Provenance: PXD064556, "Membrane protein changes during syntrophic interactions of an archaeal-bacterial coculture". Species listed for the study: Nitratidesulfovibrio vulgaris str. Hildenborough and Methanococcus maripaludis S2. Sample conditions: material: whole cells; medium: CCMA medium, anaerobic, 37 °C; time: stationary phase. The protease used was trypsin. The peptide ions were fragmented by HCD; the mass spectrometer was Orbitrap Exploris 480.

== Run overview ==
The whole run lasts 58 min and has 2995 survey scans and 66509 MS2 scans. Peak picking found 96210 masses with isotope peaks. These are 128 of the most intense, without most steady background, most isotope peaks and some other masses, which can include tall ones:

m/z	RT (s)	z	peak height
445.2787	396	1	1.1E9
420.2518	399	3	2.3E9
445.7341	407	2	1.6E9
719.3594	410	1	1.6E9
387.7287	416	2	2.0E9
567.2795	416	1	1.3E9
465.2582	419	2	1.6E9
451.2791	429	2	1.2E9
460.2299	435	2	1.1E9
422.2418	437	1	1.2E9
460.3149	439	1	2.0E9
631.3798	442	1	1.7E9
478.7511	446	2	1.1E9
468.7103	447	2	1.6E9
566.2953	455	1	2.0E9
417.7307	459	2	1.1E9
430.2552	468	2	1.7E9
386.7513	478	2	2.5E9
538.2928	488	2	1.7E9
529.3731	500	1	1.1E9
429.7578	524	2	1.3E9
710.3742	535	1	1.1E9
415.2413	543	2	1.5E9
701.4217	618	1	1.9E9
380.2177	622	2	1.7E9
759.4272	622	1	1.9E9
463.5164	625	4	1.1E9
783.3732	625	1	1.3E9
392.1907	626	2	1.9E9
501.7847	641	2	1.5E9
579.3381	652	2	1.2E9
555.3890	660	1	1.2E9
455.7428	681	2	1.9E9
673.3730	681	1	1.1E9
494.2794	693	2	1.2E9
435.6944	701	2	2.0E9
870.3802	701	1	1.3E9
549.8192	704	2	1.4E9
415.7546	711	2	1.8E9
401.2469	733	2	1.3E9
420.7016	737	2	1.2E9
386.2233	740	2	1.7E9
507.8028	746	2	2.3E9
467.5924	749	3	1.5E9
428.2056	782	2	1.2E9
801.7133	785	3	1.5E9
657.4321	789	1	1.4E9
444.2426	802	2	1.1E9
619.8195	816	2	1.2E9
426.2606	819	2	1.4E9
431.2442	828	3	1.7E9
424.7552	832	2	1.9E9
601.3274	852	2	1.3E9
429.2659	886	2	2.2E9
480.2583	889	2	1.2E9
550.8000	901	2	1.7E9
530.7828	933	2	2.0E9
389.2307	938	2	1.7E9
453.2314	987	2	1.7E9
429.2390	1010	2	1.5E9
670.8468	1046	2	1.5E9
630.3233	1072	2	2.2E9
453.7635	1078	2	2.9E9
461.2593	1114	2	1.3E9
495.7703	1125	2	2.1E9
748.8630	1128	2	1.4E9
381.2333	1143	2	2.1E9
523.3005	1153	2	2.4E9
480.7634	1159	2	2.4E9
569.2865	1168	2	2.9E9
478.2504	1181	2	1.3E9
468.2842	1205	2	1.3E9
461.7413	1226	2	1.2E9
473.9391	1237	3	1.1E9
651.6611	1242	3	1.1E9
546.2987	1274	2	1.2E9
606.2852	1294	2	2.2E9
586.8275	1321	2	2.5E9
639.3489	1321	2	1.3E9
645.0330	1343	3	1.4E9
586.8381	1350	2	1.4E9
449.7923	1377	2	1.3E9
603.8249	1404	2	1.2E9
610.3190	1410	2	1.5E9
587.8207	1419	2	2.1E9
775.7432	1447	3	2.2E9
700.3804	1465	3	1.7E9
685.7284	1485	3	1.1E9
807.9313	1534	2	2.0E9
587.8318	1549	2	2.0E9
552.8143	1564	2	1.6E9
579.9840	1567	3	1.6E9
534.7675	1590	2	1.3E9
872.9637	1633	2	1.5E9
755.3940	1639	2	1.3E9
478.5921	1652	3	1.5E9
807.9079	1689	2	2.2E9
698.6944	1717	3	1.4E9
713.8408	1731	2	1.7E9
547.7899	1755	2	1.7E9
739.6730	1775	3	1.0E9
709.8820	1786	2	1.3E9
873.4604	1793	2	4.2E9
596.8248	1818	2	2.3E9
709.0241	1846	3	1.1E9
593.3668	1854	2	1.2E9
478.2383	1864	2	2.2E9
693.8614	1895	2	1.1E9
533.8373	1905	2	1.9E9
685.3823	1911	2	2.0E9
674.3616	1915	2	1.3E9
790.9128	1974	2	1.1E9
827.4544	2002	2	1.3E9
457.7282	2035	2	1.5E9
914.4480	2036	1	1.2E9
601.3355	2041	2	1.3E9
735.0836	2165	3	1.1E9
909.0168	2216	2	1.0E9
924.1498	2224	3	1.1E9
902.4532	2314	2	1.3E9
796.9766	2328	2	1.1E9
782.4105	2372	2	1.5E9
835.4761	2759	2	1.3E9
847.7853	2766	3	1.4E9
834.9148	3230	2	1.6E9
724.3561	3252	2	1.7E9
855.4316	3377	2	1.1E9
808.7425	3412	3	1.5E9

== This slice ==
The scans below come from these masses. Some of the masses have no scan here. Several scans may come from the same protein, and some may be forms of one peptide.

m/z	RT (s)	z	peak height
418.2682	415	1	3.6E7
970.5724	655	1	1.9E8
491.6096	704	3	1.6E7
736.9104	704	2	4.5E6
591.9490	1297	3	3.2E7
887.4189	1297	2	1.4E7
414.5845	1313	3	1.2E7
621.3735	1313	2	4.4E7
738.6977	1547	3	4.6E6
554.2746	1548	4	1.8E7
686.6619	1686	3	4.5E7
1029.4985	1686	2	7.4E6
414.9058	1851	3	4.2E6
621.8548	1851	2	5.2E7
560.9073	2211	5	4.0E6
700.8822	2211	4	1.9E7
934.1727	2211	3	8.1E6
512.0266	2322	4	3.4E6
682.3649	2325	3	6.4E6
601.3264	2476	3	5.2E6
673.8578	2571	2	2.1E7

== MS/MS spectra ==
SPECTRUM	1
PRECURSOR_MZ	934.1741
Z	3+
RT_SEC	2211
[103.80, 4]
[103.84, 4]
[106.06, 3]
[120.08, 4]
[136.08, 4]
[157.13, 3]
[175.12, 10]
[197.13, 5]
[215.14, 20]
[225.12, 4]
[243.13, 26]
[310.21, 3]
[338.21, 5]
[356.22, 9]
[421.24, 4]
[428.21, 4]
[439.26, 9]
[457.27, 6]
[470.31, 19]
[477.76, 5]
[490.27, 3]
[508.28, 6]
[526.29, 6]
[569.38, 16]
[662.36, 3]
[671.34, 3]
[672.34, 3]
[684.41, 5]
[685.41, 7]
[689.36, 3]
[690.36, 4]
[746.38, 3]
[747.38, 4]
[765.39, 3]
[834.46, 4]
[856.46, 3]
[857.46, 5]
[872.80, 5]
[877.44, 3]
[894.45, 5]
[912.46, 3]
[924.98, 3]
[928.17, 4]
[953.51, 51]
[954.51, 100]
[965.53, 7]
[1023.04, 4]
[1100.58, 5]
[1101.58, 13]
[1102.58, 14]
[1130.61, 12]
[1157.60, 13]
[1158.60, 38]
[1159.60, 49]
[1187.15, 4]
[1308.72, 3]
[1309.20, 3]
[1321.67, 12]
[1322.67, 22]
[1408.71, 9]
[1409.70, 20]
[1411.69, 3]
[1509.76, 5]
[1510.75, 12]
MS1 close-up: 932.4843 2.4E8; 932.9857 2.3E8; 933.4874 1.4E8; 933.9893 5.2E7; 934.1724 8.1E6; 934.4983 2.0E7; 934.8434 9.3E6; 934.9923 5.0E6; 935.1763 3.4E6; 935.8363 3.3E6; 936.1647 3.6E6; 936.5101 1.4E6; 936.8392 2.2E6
Matches:
- AIDQISKDKGLERDMLVATLEEAVR	60%
From: Transcription termination/antitermination protein NusA (nusA, Q72EQ9, Nitratidesulfovibrio vulgaris), if the peptide is right
Identified fragments:
157.13: a2+
175.12: y1+
428.21: b4+
834.46: y22+++
872.80: y23+++
928.17: precursor-H2O+++
965.53: y17++
1023.04: y18++
1130.61: y20++
1187.15: y21++

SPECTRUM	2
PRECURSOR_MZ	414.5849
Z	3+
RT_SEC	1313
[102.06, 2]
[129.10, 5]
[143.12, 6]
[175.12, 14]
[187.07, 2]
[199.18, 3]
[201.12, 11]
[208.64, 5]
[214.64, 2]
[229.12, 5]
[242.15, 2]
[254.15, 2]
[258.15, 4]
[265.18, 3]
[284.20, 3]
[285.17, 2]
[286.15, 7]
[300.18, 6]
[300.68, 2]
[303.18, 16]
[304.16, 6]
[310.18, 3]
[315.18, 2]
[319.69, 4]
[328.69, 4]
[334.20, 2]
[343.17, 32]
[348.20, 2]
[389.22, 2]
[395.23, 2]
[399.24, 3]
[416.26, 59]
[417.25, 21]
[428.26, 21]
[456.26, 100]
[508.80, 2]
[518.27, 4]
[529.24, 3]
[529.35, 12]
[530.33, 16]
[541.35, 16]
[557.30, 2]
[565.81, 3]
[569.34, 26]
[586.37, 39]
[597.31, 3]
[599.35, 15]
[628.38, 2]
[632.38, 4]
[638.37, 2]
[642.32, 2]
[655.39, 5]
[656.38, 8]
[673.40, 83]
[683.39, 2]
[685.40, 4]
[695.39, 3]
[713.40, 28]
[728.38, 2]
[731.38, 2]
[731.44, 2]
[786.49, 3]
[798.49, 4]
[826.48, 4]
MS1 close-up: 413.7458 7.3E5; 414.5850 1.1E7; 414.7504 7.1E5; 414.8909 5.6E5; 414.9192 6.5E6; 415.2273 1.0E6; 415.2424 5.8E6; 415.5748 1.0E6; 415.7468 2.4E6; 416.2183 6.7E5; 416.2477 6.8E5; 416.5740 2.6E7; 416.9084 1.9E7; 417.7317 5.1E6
Matches:
- RGEIISGIIQR	99%
From: Transcription termination/antitermination protein NusA (nusA, Q72EQ9, Nitratidesulfovibrio vulgaris)
Identified fragments:
102.06: imm E
175.12: y1+
187.07: int. GE
201.12: int. IS
208.64: y3++
242.15: int. IQ
258.15: int. ISG
265.18: y4++
284.20: int. GII
285.17: b5++
286.15: y2-NH3+
303.18: y2+
315.18: a3+
319.69: b6-H2O++
328.69: b6++
343.17: b3+
348.20: b7-H2O++
399.24: y3-NH3+
416.26: y3+
428.26: a4+
456.26: b4+
529.35: y4+
541.35: a5+
569.34: b5+
586.37: y5+
628.38: a6+
638.37: b6-H2O+
655.39: y6-H2O+
656.38: b6+
673.40: y6+
685.40: a7+
695.39: b7-H2O+
713.40: b7+
786.49: y7+
798.49: a8+
826.48: b8+

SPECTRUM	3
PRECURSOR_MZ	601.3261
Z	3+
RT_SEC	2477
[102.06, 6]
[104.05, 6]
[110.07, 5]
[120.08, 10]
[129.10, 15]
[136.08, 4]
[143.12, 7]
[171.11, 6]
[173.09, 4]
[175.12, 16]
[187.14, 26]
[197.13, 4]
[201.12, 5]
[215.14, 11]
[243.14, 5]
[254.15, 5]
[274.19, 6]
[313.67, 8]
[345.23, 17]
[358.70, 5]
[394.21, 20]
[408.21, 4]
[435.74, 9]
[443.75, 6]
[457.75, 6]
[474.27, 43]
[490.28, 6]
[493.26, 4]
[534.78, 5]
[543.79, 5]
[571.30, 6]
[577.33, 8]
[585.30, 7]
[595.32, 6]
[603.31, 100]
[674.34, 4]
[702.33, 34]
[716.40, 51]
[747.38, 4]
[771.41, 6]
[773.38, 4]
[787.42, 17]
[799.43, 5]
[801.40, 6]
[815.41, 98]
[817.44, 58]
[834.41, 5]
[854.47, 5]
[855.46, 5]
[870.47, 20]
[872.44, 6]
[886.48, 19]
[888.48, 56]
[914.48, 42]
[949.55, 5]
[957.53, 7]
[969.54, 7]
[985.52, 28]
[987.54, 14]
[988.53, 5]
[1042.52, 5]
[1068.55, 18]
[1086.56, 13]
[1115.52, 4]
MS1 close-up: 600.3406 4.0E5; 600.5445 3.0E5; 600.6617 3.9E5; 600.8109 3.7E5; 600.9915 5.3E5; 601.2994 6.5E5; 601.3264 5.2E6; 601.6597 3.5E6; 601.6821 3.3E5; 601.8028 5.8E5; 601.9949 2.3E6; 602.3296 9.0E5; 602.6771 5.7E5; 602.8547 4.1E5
Matches:
- GLERDMLVATLEEAVR	99%
From: Transcription termination/antitermination protein NusA (nusA, Q72EQ9, Nitratidesulfovibrio vulgaris)
Identified fragments:
102.06: imm E
104.05: imm M
143.12: a2+
171.11: b2+
173.09: int. AT
175.12: y1+
187.14: int. TL-CO
197.13: int. TL-H2O
215.14: int. TL
243.14: int. LE
274.19: y2+
345.23: y3+
358.70: y6++
408.21: b7++
435.74: y8-H2O++
457.75: b8++
474.27: y4+
493.26: b9++
534.78: b10-H2O++
543.79: b10++
585.30: y5-H2O+
595.32: precursor-H2O+++
603.31: y5+
674.34: a6+
702.33: b6+
716.40: y6+
787.42: a7+
799.43: y7-H2O+
815.41: b7+
817.44: y7+
870.47: y8-H2O+
888.48: y8+
914.48: b8+
957.53: a9+
969.54: y9-H2O+
985.52: b9+
1068.55: b10-H2O+
1086.56: b10+

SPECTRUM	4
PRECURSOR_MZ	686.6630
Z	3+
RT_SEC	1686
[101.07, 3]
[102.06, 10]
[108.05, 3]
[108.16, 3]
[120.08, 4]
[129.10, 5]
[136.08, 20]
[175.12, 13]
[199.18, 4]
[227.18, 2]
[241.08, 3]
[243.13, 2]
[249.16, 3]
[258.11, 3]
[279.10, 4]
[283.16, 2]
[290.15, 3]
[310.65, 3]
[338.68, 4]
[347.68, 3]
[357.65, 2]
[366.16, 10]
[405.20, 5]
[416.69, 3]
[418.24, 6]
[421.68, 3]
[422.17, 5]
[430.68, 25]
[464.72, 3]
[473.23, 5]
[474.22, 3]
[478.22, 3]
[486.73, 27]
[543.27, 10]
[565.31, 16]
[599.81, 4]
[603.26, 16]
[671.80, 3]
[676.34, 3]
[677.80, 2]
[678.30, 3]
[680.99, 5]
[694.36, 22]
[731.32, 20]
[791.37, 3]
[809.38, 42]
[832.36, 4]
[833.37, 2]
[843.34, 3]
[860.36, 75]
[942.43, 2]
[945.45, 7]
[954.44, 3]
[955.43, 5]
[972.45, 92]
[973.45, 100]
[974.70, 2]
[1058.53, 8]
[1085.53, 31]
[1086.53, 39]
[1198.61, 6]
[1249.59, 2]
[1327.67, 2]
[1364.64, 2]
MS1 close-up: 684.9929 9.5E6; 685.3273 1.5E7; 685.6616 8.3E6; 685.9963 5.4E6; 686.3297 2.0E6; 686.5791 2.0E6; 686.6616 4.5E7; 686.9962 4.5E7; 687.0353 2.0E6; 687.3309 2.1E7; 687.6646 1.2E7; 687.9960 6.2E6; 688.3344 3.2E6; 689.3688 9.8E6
Matches:
- MRDAEQELIYDEFKDR	99%
From: Transcription termination/antitermination protein NusA (nusA, Q72EQ9, Nitratidesulfovibrio vulgaris)
Identified fragments:
101.07: imm Q
102.06: imm E
120.08: imm F
136.08: imm Y
175.12: y1+
199.18: int. LI-CO
227.18: int. LI
243.13: int. EL
258.11: int. EQ
279.10: int. YD
283.16: y4++
290.15: y2+
338.68: y5-H2O++
347.68: y5++
357.65: b6-NH3++
366.16: b6++
405.20: y6++
418.24: y3+
421.68: b7-H2O++
422.17: b7-NH3++
430.68: b7++
474.22: b4+
478.22: b8-H2O++
486.73: y7++
543.27: y8++
565.31: y4+
599.81: y9++
603.26: b5+
676.34: y5-H2O+
680.99: precursor-NH3+++
694.36: y5+
731.32: b6+
791.37: y6-H2O+
809.38: y6+
843.34: b7-NH3+
860.36: b7+
942.43: b15++
945.45: a8+
954.44: y7-H2O+
955.43: b8-H2O+
972.45: y7+
973.45: b8+
1058.53: a9+
1085.53: y8+
1086.53: b9+
1198.61: y9+
1249.59: b10+
1327.67: y10+

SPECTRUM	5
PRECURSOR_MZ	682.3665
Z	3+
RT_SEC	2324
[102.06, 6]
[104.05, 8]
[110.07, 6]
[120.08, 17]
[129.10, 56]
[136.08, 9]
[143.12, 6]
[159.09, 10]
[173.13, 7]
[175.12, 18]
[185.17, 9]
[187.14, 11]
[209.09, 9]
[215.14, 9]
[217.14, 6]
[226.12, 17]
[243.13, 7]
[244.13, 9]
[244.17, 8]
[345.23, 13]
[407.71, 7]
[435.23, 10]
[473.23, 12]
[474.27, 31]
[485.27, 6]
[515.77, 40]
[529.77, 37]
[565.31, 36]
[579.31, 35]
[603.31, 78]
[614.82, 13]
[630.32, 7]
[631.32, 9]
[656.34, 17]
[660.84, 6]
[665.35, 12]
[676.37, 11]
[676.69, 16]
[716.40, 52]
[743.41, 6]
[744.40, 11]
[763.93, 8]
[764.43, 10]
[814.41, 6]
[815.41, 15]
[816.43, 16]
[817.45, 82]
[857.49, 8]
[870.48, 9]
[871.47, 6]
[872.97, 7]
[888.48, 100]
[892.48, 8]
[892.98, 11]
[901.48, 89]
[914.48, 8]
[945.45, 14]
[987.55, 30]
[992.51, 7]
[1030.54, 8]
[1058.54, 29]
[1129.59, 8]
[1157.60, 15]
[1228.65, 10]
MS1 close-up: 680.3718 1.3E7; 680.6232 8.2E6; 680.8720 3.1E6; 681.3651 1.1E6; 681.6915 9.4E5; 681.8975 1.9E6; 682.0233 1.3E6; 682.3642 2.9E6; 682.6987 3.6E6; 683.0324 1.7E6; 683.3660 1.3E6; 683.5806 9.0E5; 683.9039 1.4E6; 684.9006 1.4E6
Compared with scan 3, this peptide measures about 243.12 Da heavier. The peaks in common include that scan's y1+, y3+, y4+, y5+, y6+, y7+ and y8+. Shifted by that mass, divided by the ion's charge: scan 3's b6+ to 945.45 (b8+ here), b7+ to 1058.54 (b9+ here), b7++ to 529.77 (b9++ here), b8+ to 1157.60 (b10+ here), b8++ to 579.31 (b10++ here).
Matches:
- DKGLERDMLVATLEEAVR	99%
From: Transcription termination/antitermination protein NusA (nusA, Q72EQ9, Nitratidesulfovibrio vulgaris)
Identified fragments:
102.06: imm E
104.05: imm M
175.12: y1+
187.14: int. TL-CO
215.14: int. TL
226.12: b2-H2O+
243.13: int. LE
244.13: b2+
345.23: y3+
407.71: b7++
473.23: b8++
474.27: y4+
485.27: y9-H2O++
529.77: b9++
579.31: b10++
603.31: y5+
614.82: b11++
656.34: b12-H2O++
665.35: b12++
676.37: precursor-H2O+++
676.69: precursor-NH3+++
716.40: y6+
814.41: b7+
816.43: y14++
817.45: y7+
870.48: y8-H2O+
872.97: y15++
888.48: y8+
892.48: y16-H2O++
892.98: y16-NH3++
901.48: y16++
945.45: b8+
987.55: y9+
1030.54: a9+
1058.54: b9+
1157.60: b10+
1228.65: b11+

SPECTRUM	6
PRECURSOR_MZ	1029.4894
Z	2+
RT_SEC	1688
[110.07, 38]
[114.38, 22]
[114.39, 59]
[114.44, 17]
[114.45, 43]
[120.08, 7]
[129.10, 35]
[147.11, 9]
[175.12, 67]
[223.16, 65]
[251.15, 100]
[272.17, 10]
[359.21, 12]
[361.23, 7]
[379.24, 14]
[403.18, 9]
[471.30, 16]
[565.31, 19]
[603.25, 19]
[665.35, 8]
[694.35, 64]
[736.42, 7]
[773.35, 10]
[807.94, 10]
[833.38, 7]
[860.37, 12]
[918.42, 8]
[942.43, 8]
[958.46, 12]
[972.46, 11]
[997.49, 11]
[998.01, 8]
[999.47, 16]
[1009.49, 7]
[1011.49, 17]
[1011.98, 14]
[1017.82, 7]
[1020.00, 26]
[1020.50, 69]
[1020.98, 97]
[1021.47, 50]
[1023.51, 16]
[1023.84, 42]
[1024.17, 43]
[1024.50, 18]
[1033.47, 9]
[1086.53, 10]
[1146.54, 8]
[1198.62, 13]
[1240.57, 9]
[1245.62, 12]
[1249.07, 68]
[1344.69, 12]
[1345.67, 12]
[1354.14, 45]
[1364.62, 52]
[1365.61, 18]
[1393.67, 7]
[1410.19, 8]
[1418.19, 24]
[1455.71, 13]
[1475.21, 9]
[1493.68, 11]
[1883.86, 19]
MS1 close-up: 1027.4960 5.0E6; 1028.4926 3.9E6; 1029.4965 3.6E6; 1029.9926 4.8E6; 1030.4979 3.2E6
Same neutral mass as scan 4, in a different charge state and at about the same time. Shared peaks include that scan's b5+, b7+, b9+, b15++, y1+, y4+, y5+ and y9+.
Matches:
- MRDAEQELIYDEFKDR	90%
From: Transcription termination/antitermination protein NusA (nusA, Q72EQ9, Nitratidesulfovibrio vulgaris)
Identified fragments:
120.08: imm F
175.12: y1+
403.18: b3+
565.31: y4+
603.25: b5+
694.35: y5+
860.37: b7+
942.43: b15++
1020.50: precursor-H2O++
1020.98: precursor-NH3++
1086.53: b9+
1198.62: y9+
1364.62: b11+
1455.71: y11+
1493.68: b12+
1883.86: b15+

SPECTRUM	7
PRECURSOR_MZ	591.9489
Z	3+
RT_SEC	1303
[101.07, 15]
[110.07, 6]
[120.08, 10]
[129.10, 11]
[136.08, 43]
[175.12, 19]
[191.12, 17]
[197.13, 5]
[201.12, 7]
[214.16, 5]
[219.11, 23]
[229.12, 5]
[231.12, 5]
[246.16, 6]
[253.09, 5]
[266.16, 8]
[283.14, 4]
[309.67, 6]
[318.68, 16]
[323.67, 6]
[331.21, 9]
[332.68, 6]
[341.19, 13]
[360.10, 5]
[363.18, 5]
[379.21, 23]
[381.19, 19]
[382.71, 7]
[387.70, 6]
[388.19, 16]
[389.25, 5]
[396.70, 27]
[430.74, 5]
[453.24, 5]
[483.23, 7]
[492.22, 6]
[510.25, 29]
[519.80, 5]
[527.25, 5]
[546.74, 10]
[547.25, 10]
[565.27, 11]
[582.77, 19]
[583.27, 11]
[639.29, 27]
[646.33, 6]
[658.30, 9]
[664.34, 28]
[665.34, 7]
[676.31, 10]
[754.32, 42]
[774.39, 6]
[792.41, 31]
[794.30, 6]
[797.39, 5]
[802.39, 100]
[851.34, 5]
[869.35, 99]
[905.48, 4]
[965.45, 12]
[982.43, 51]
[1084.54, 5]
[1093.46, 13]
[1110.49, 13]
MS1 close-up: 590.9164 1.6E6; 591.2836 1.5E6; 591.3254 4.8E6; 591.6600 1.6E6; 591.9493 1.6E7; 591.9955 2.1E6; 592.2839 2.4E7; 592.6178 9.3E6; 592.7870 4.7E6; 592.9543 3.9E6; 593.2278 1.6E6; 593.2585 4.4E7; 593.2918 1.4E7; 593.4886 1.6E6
Matches:
- KHDPSVQIDDEMGFR	99%
From: Transcription termination/antitermination protein NusA (nusA, Q72EQ9, Nitratidesulfovibrio vulgaris)
Identified fragments:
101.07: imm Q
110.07: imm H
120.08: imm F
175.12: y1+
201.12: int. ID-CO
229.12: int. ID
253.09: int. HD
266.16: b2+
283.14: b5++
323.67: b6-H2O++
332.68: b6++
360.10: int. DDE
363.18: b3-H2O+
379.21: y3+
381.19: b3+
387.70: b7-H2O++
388.19: b7-NH3++
396.70: b7++
453.24: b8++
510.25: y4+
546.74: y9-H2O++
565.27: b5+
639.29: y5+
646.33: b6-H2O+
664.34: b6+
754.32: y6+
774.39: b7-H2O+
792.41: b7+
851.34: y7-H2O+
869.35: y7+
982.43: y8+
1093.46: y9-NH3+
1110.49: y9+

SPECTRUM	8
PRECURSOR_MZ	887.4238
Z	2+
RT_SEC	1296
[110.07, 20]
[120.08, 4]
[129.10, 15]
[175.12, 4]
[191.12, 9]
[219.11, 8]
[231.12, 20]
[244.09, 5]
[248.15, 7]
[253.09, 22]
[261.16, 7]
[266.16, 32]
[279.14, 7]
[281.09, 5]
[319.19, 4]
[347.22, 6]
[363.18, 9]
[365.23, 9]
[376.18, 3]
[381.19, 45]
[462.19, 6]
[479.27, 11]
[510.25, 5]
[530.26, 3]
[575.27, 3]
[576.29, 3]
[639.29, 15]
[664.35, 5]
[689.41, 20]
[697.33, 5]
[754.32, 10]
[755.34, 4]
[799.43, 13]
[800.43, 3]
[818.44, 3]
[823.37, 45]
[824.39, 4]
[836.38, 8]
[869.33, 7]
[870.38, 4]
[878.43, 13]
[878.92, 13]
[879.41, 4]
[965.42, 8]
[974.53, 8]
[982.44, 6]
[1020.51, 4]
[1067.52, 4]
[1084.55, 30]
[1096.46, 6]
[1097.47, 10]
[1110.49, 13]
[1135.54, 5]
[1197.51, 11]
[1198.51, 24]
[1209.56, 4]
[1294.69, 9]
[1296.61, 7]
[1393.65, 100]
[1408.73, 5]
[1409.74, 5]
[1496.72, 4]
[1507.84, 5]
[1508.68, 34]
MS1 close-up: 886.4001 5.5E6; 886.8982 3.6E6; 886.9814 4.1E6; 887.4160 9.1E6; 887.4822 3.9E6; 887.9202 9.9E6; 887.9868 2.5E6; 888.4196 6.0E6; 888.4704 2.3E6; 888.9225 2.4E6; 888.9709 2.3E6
Same neutral mass as scan 7, at another charge and at about the same time. Recurring here: scan 7's b3+, b6+, y1+, y4+, y5+, y6+, y8+ and y9+.
Matches:
- KHDPSVQIDDEMGFR	99%
From: Transcription termination/antitermination protein NusA (nusA, Q72EQ9, Nitratidesulfovibrio vulgaris)
Identified fragments:
110.07: imm H
120.08: imm F
175.12: y1+
248.15: b2-H2O+
253.09: int. HD
266.16: b2+
363.18: b3-H2O+
381.19: b3+
510.25: y4+
639.29: y5+
664.35: b6+
697.33: y12++
754.32: y6+
823.37: y14++
878.92: precursor-NH3++
965.42: y8-NH3+
982.44: y8+
1020.51: b9+
1110.49: y9+
1135.54: b10+
1209.56: y10+
1296.61: y11+
1393.65: y12+
1508.68: y13+
Probable co-eluting peptide: HKVNPIPGMPVNIDNK (2+), giving y2+ 261.16, b3+ 365.23, b4+ 479.27, b6+ 689.41, y7+ 799.43, b9+ 974.53, y10+ 1084.55, y12+ 1294.69, y13+ 1408.73

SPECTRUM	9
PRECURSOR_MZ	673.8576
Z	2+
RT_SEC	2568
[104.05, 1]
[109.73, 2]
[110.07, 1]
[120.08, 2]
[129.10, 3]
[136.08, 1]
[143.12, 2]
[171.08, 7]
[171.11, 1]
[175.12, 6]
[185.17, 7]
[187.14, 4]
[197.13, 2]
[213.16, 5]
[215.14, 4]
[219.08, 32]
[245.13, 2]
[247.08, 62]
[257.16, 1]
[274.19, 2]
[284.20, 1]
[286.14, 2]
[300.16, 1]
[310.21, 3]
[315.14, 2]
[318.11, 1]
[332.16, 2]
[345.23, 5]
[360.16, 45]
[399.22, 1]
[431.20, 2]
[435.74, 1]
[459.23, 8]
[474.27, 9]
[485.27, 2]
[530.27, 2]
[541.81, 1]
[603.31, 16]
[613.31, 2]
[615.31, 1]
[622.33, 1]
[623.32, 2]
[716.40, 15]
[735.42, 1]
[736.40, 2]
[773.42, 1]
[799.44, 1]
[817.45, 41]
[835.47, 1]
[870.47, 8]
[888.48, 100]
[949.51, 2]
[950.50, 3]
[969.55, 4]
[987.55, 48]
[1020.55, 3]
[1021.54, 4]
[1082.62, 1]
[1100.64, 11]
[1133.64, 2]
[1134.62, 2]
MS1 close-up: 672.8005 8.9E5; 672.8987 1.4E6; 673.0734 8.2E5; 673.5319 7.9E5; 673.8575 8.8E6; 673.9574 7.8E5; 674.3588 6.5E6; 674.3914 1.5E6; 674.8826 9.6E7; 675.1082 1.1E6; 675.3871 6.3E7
Relative to scan 3, this peptide measures about 455.26 Da lighter. Recurring here: that scan's y1+, y2+, y3+, y4+, y5+, y6+, y7+ and y8+. Moved by the same mass: scan 3's b6+ to 247.08 (b2+ here), b7+ to 360.16 (b3+ here), b8+ to 459.23 (b4+ here), b9+ to 530.27 (b5+ here).
Matches:
- DMLVATLEEAVR	99%
From: Transcription termination/antitermination protein NusA (nusA, Q72EQ9, Nitratidesulfovibrio vulgaris)
Identified fragments:
104.05: imm M
143.12: int. VA-CO
171.11: int. VA
175.12: y1+
185.17: int. LV-CO
187.14: int. TL-CO
197.13: int. TL-H2O
213.16: int. LV
215.14: int. TL
219.08: a2+
245.13: int. ML
247.08: b2+
257.16: y2-NH3+
274.19: y2+
284.20: int. LVA
300.16: int. EAV
332.16: a3+
345.23: y3+
360.16: b3+
435.74: y8-H2O++
459.23: b4+
474.27: y4+
530.27: b5+
541.81: y10-H2O++
603.31: y5+
613.31: b6-H2O+
716.40: y6+
799.44: y7-H2O+
817.45: y7+
870.47: y8-H2O+
888.48: y8+
969.55: y9-H2O+
987.55: y9+
1082.62: y10-H2O+
1100.64: y10+

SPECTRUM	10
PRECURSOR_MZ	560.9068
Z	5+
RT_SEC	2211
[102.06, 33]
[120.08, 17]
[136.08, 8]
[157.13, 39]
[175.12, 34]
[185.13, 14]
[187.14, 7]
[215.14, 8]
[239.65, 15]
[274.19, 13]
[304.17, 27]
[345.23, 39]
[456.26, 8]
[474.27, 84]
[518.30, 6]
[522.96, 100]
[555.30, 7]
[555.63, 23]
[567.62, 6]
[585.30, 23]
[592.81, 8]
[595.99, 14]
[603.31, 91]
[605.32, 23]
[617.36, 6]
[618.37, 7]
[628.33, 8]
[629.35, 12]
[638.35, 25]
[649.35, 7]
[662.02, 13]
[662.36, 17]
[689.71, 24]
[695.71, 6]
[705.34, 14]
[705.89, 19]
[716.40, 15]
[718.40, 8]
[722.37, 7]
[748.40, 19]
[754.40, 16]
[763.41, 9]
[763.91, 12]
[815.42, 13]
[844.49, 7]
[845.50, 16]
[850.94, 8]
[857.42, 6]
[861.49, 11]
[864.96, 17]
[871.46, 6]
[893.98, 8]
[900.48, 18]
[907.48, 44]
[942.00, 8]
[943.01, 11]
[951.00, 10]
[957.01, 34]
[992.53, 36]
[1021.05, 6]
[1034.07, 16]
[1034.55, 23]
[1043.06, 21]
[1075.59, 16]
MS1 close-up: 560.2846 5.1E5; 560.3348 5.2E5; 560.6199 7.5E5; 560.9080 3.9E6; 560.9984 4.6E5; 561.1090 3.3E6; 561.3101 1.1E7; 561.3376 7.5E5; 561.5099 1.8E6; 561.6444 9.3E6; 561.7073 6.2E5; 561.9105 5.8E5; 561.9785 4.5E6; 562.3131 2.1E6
Against scan 5, this peptide measures about 755.42 Da heavier. Recurring here: that scan's y1+, y3+, y4+, y5+ and y6+. Shifted by that mass, divided by the ion's charge: that scan's b8++ to 850.94 (b15++ here), b9++ to 907.48 (b16++ here), b10++ to 957.01 (b17++ here), b11++ to 992.53 (b18++ here), b12++ to 1043.06 (b19++ here).
Matches:
- AIDQISKDKGLERDMLVATLEEAVR	99%
From: Transcription termination/antitermination protein NusA (nusA, Q72EQ9, Nitratidesulfovibrio vulgaris)
Identified fragments:
102.06: imm E
157.13: a2+
175.12: y1+
185.13: b2+
187.14: int. TL-CO
215.14: int. TL
274.19: y2+
345.23: y3+
456.26: y4-H2O+
474.27: y4+
567.62: b15+++
585.30: y5-H2O+
603.31: y5+
605.32: b16+++
628.33: b6+
638.35: b17+++
662.02: b18+++
662.36: b18+++ 13C
695.71: b19+++
716.40: y6+
850.94: b15++
871.46: b8+
907.48: b16++
957.01: b17++
992.53: b18++
1034.07: b19-H2O++
1034.55: b19-NH3++
1043.06: b19++

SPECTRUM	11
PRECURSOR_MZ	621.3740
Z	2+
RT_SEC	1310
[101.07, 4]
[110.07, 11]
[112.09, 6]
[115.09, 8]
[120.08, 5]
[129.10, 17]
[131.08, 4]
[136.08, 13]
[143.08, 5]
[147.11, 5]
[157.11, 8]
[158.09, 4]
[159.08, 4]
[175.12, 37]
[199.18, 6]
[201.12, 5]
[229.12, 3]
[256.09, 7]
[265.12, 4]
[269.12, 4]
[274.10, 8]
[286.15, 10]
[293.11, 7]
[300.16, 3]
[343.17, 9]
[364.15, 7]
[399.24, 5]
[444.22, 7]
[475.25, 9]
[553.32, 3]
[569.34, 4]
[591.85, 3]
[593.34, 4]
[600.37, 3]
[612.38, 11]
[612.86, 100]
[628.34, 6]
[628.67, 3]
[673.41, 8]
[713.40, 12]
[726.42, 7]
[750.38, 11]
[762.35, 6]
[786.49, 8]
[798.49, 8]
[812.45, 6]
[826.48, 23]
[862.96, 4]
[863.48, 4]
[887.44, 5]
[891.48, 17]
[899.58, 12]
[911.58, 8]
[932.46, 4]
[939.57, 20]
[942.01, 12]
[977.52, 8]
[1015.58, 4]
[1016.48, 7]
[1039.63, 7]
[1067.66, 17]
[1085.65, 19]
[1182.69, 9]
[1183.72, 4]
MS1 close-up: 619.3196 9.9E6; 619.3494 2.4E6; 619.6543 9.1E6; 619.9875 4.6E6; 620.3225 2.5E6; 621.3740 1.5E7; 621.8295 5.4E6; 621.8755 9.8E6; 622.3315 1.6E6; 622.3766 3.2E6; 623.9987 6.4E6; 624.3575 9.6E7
Same neutral mass as scan 2, at another charge and at about the same time. The peaks in common include scan 2's b3+, b5+, b7+, b8+, y1+, y6+ and y7+.
Matches:
- RGEIISGIIQR	99%
From: Transcription termination/antitermination protein NusA (nusA, Q72EQ9, Nitratidesulfovibrio vulgaris)
Identified fragments:
101.07: imm Q
112.09: imm R-NH3
157.11: y1-H2O+
158.09: y1-NH3+
175.12: y1+
201.12: int. IS
286.15: y2-NH3+
300.16: int. GEI
343.17: b3+
399.24: y3-NH3+
569.34: b5+
612.86: precursor-NH3++
673.41: y6+
713.40: b7+
786.49: y7+
798.49: a8+
826.48: b8+
899.58: y8+
911.58: a9+
939.57: b9+
1085.65: y10+

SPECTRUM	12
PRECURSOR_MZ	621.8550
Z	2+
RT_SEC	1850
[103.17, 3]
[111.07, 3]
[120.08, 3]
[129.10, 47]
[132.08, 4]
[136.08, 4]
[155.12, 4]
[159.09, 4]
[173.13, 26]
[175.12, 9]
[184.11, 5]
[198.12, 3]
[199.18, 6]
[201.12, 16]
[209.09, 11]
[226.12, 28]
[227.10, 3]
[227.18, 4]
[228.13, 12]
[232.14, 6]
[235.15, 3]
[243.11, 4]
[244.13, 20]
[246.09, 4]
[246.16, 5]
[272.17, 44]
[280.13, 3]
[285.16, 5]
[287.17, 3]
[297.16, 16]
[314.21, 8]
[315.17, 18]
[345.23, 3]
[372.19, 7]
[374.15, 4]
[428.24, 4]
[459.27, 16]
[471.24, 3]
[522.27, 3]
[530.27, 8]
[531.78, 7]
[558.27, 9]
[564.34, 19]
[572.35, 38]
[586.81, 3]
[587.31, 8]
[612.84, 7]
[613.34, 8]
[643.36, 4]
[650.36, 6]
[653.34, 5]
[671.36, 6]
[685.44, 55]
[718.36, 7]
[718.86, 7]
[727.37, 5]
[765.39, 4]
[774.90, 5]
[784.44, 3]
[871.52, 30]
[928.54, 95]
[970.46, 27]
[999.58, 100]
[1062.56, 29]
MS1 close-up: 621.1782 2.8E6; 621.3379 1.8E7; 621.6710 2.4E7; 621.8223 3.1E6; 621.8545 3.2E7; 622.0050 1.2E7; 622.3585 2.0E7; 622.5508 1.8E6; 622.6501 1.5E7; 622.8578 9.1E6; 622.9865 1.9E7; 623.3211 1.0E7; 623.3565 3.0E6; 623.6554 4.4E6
Matches:
- DKAGWIINLGR	99%
From: Transcription termination/antitermination protein NusA (nusA, Q72EQ9, Nitratidesulfovibrio vulgaris)
Identified fragments:
159.09: imm W
175.12: y1+
199.18: int. II-CO
226.12: b2-H2O+
227.10: b2-NH3+
227.18: int. II
228.13: int. IN
232.14: y2+
244.13: b2+
285.16: int. NLG
287.17: a3+
297.16: b3-H2O+
315.17: b3+
345.23: y3+
372.19: b4+
459.27: y4+
530.27: a5+
558.27: b5+
564.34: y10++
572.35: y5+
612.84: precursor-H2O++
613.34: precursor-NH3++
643.36: a6+
653.34: b6-H2O+
671.36: b6+
685.44: y6+
784.44: b7+
871.52: y7+
928.54: y8+
999.58: y9+
Probable co-eluting peptide: SLIIMNQPSLDKFEAR (3+), giving b2+ 201.12, y2+ 246.16, b3+ 314.21, y4+ 522.27, y5+ 650.36, y6+ 765.39, y9+ 1062.56

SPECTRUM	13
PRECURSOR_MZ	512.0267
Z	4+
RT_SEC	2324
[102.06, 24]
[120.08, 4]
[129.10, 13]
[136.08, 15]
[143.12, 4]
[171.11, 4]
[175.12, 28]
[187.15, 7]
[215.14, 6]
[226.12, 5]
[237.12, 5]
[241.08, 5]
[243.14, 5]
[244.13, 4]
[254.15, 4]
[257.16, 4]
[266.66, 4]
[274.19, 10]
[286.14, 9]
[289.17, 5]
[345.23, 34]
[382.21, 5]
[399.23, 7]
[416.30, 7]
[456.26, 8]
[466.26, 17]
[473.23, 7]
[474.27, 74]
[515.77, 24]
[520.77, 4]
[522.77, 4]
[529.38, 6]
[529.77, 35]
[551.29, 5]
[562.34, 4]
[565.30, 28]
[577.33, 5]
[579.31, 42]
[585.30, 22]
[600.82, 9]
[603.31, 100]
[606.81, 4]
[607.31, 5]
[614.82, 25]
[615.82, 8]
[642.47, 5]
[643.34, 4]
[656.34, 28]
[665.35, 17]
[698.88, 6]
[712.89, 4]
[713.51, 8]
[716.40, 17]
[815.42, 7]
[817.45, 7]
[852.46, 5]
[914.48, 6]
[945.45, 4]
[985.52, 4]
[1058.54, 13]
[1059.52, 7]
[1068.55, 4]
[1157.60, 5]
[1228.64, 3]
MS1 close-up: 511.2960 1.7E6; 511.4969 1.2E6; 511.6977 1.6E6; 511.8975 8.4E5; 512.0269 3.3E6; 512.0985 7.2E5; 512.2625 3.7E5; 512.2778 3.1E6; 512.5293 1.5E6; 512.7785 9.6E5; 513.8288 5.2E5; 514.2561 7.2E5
Same neutral mass as scan 5, at another charge and at about the same time. Recurring here: scan 5's b11++, b12++, y1+, y3+, y4+, y5+, y6+ and y7+.
Matches:
- DKGLERDMLVATLEEAVR	98%
From: Transcription termination/antitermination protein NusA (nusA, Q72EQ9, Nitratidesulfovibrio vulgaris)
Identified fragments:
102.06: imm E
143.12: int. GL-CO
171.11: int. GL
175.12: y1+
187.15: int. TL-CO
215.14: int. TL
226.12: b2-H2O+
243.14: int. LE
244.13: b2+
257.16: y2-NH3+
274.19: y2+
345.23: y3+
456.26: y4-H2O+
473.23: b8++
474.27: y4+
520.77: b9-H2O++
529.77: b9++
579.31: b10++
585.30: y5-H2O+
603.31: y5+
614.82: b11++
656.34: b12-H2O++
665.35: b12++
712.89: b13-H2O++
716.40: y6+
817.45: y7+
945.45: b8+
1058.54: b9+
1157.60: b10+
1228.64: b11+

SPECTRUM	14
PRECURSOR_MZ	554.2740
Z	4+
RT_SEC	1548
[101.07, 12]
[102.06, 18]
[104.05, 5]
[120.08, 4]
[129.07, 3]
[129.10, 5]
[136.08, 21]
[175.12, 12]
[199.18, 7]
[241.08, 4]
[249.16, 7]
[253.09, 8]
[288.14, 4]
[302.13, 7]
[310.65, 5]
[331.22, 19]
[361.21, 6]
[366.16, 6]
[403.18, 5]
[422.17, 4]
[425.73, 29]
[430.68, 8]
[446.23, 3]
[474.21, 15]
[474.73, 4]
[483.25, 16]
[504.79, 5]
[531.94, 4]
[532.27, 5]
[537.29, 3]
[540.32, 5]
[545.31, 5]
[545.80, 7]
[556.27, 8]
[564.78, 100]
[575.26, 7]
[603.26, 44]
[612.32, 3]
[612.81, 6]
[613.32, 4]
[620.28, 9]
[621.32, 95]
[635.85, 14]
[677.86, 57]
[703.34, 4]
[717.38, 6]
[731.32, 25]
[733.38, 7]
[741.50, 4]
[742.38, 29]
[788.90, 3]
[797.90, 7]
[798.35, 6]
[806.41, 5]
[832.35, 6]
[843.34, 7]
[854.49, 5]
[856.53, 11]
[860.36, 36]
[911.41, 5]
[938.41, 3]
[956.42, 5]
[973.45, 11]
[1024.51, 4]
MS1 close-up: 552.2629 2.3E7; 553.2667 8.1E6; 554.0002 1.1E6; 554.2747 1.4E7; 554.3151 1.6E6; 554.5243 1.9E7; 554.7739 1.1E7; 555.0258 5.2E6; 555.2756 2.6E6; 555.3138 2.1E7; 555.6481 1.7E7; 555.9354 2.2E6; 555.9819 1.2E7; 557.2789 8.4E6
Against scan 4, the neutral mass is about 156.10 Da heavier. The peaks in common include scan 4's b4+, b5+, b6+, b6++, b7+, b7++, b8+ and y1+. Moved by the same mass, divided by the ion's charge: scan 4's y4++ to 361.21 (y5++ here), y5++ to 425.73 (y6++ here), y6++ to 483.25 (y7++ here), y7++ to 564.78 (y8++ here), y8++ to 621.32 (y9++ here).
Matches:
- MRDAEQELIYDEFKDRR	99%
From: Transcription termination/antitermination protein NusA (nusA, Q72EQ9, Nitratidesulfovibrio vulgaris)
Identified fragments:
101.07: imm Q
102.06: imm E
104.05: imm M
120.08: imm F
136.08: imm Y
175.12: y1+
302.13: b5++
331.22: y2+
361.21: y5++
366.16: b6++
403.18: b3+
422.17: b7-NH3++
425.73: y6++
430.68: b7++
474.21: b4+
474.73: y7-NH3++
483.25: y7++
556.27: y8-NH3++
564.78: y8++
575.26: a5+
603.26: b5+
612.32: y9-H2O++
612.81: y9-NH3++
621.32: y9++
677.86: y10++
731.32: b6+
733.38: y11-H2O++
742.38: y11++
797.90: y12-NH3++
806.41: y12++
843.34: b7-NH3+
860.36: b7+
956.42: b8-NH3+
973.45: b8+

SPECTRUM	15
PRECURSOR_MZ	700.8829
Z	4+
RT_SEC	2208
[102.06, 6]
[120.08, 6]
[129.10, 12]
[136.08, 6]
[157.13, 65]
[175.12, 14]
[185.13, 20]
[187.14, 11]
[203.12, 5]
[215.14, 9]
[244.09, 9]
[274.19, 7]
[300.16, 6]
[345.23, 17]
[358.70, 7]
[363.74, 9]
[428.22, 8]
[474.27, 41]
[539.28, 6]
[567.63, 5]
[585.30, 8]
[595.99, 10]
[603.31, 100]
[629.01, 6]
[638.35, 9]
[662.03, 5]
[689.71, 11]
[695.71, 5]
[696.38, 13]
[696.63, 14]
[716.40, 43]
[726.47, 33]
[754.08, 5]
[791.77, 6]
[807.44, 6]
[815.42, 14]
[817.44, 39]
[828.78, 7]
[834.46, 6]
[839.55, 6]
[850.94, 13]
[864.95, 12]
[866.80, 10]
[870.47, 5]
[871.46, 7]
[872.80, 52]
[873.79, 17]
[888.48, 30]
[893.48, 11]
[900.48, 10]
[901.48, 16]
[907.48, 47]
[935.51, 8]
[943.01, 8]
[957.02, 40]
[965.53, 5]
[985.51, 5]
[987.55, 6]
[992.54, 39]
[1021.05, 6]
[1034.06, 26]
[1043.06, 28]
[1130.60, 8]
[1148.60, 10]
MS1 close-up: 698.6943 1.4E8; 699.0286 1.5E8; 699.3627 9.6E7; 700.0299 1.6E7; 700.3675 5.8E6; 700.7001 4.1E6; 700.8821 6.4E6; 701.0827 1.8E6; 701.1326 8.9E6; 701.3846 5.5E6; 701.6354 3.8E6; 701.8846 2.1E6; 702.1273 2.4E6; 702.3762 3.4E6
Same neutral mass as scan 10, at another charge and at about the same time. The peaks in common include that scan's b19++, b19+++, y1+, y2+, y3+, y4+, y5+ and y6+.
Matches:
- AIDQISKDKGLERDMLVATLEEAVR	99%
From: Transcription termination/antitermination protein NusA (nusA, Q72EQ9, Nitratidesulfovibrio vulgaris)
Identified fragments:
102.06: imm E
157.13: a2+
175.12: y1+
185.13: b2+
187.14: int. TL-CO
215.14: int. TL
244.09: int. DQ
274.19: y2+
300.16: b3+
345.23: y3+
358.70: y6++
428.22: b4+
474.27: y4+
567.63: b15+++
585.30: y5-H2O+
603.31: y5+
638.35: b17+++
662.03: b18+++
695.71: b19+++
696.38: precursor-H2O++++
696.63: precursor-NH3++++
716.40: y6+
754.08: y20+++
791.77: y21+++
817.44: y7+
834.46: y22+++
850.94: b15++
870.47: y8-H2O+
871.46: b8+
872.80: y23+++
888.48: y8+
901.48: y16++
907.48: b16++
957.02: b17++
965.53: y17++
987.55: y9+
992.54: b18++
1034.06: b19-H2O++
1043.06: b19++
1130.60: y20++

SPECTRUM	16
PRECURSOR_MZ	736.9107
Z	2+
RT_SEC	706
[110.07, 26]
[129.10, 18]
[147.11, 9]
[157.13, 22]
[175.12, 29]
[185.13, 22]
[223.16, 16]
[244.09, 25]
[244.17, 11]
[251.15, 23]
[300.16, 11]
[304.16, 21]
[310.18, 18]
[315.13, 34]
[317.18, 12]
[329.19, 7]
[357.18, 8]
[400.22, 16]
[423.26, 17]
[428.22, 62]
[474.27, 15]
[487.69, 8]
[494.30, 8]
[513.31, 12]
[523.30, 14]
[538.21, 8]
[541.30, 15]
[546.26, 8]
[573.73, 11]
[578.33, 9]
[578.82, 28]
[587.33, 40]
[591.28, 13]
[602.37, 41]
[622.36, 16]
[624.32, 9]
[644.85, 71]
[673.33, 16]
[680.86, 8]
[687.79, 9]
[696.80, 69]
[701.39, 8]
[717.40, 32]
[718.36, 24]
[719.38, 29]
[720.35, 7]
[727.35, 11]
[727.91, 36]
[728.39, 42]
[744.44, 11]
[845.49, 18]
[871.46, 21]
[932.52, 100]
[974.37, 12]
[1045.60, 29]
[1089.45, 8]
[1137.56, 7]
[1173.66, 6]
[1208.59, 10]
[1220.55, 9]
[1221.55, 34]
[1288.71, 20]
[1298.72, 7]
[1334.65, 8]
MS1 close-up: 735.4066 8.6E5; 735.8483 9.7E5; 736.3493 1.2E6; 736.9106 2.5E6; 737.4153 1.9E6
Compared with scan 10, the neutral mass is about 1327.69 Da lighter. The peaks in common include scan 10's b2+, b8+ and y1+.
Matches:
- AIDQISKDKGLER	99%
From: Transcription termination/antitermination protein NusA (nusA, Q72EQ9, Nitratidesulfovibrio vulgaris)
Identified fragments:
157.13: a2+
175.12: y1+
185.13: b2+
244.09: int. DQ
300.16: b3+
304.16: y2+
329.19: int. QIS
357.18: int. IDQ
400.22: y3-NH3+
428.22: b4+
474.27: y4+
513.31: a5+
523.30: b5-H2O+
541.30: b5+
578.33: y10-H2O++
578.82: y10-NH3++
587.33: y10++
602.37: y5+
644.85: y11++
701.39: y12++
717.40: y6+
727.91: precursor-H2O++
728.39: precursor-NH3++
845.49: y7+
871.46: b8+
932.52: y8+
1045.60: y9+
1173.66: y10+
1288.71: y11+
1298.72: b12+

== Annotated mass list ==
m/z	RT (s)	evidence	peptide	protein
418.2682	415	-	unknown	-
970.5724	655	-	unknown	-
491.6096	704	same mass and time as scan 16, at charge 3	AIDQISKDKGLER	nusA
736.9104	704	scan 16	AIDQISKDKGLER	nusA
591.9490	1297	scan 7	KHDPSVQIDDEMGFR	nusA
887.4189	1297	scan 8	KHDPSVQIDDEMGFR	nusA
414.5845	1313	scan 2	RGEIISGIIQR	nusA
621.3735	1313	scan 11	RGEIISGIIQR	nusA
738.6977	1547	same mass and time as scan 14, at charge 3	MRDAEQELIYDEFKDRR	nusA
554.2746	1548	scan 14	MRDAEQELIYDEFKDRR	nusA
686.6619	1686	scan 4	MRDAEQELIYDEFKDR	nusA
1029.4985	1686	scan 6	MRDAEQELIYDEFKDR	nusA
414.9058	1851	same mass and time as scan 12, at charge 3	DKAGWIINLGR	nusA
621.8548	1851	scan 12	DKAGWIINLGR	nusA
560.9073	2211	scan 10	AIDQISKDKGLERDMLVATLEEAVR	nusA
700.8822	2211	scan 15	AIDQISKDKGLERDMLVATLEEAVR	nusA
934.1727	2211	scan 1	AIDQISKDKGLERDMLVATLEEAVR (uncertain)	nusA, if the peptide is right
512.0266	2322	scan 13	DKGLERDMLVATLEEAVR	nusA
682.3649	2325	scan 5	DKGLERDMLVATLEEAVR	nusA
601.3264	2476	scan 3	GLERDMLVATLEEAVR	nusA
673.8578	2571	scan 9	DMLVATLEEAVR	nusA

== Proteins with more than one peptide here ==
- Scans 2, 3, 4, 5, 6, 7, 8, 9, 10, 11, 12, 13, 14, 15 and 16: 10 peptides of Transcription termination/antitermination protein NusA (nusA, Q72EQ9, Nitratidesulfovibrio vulgaris). These scans cover residues 8-32, 86-100, 122-148 and 150-160 of its 428 residues. Scan 1 may belong here too.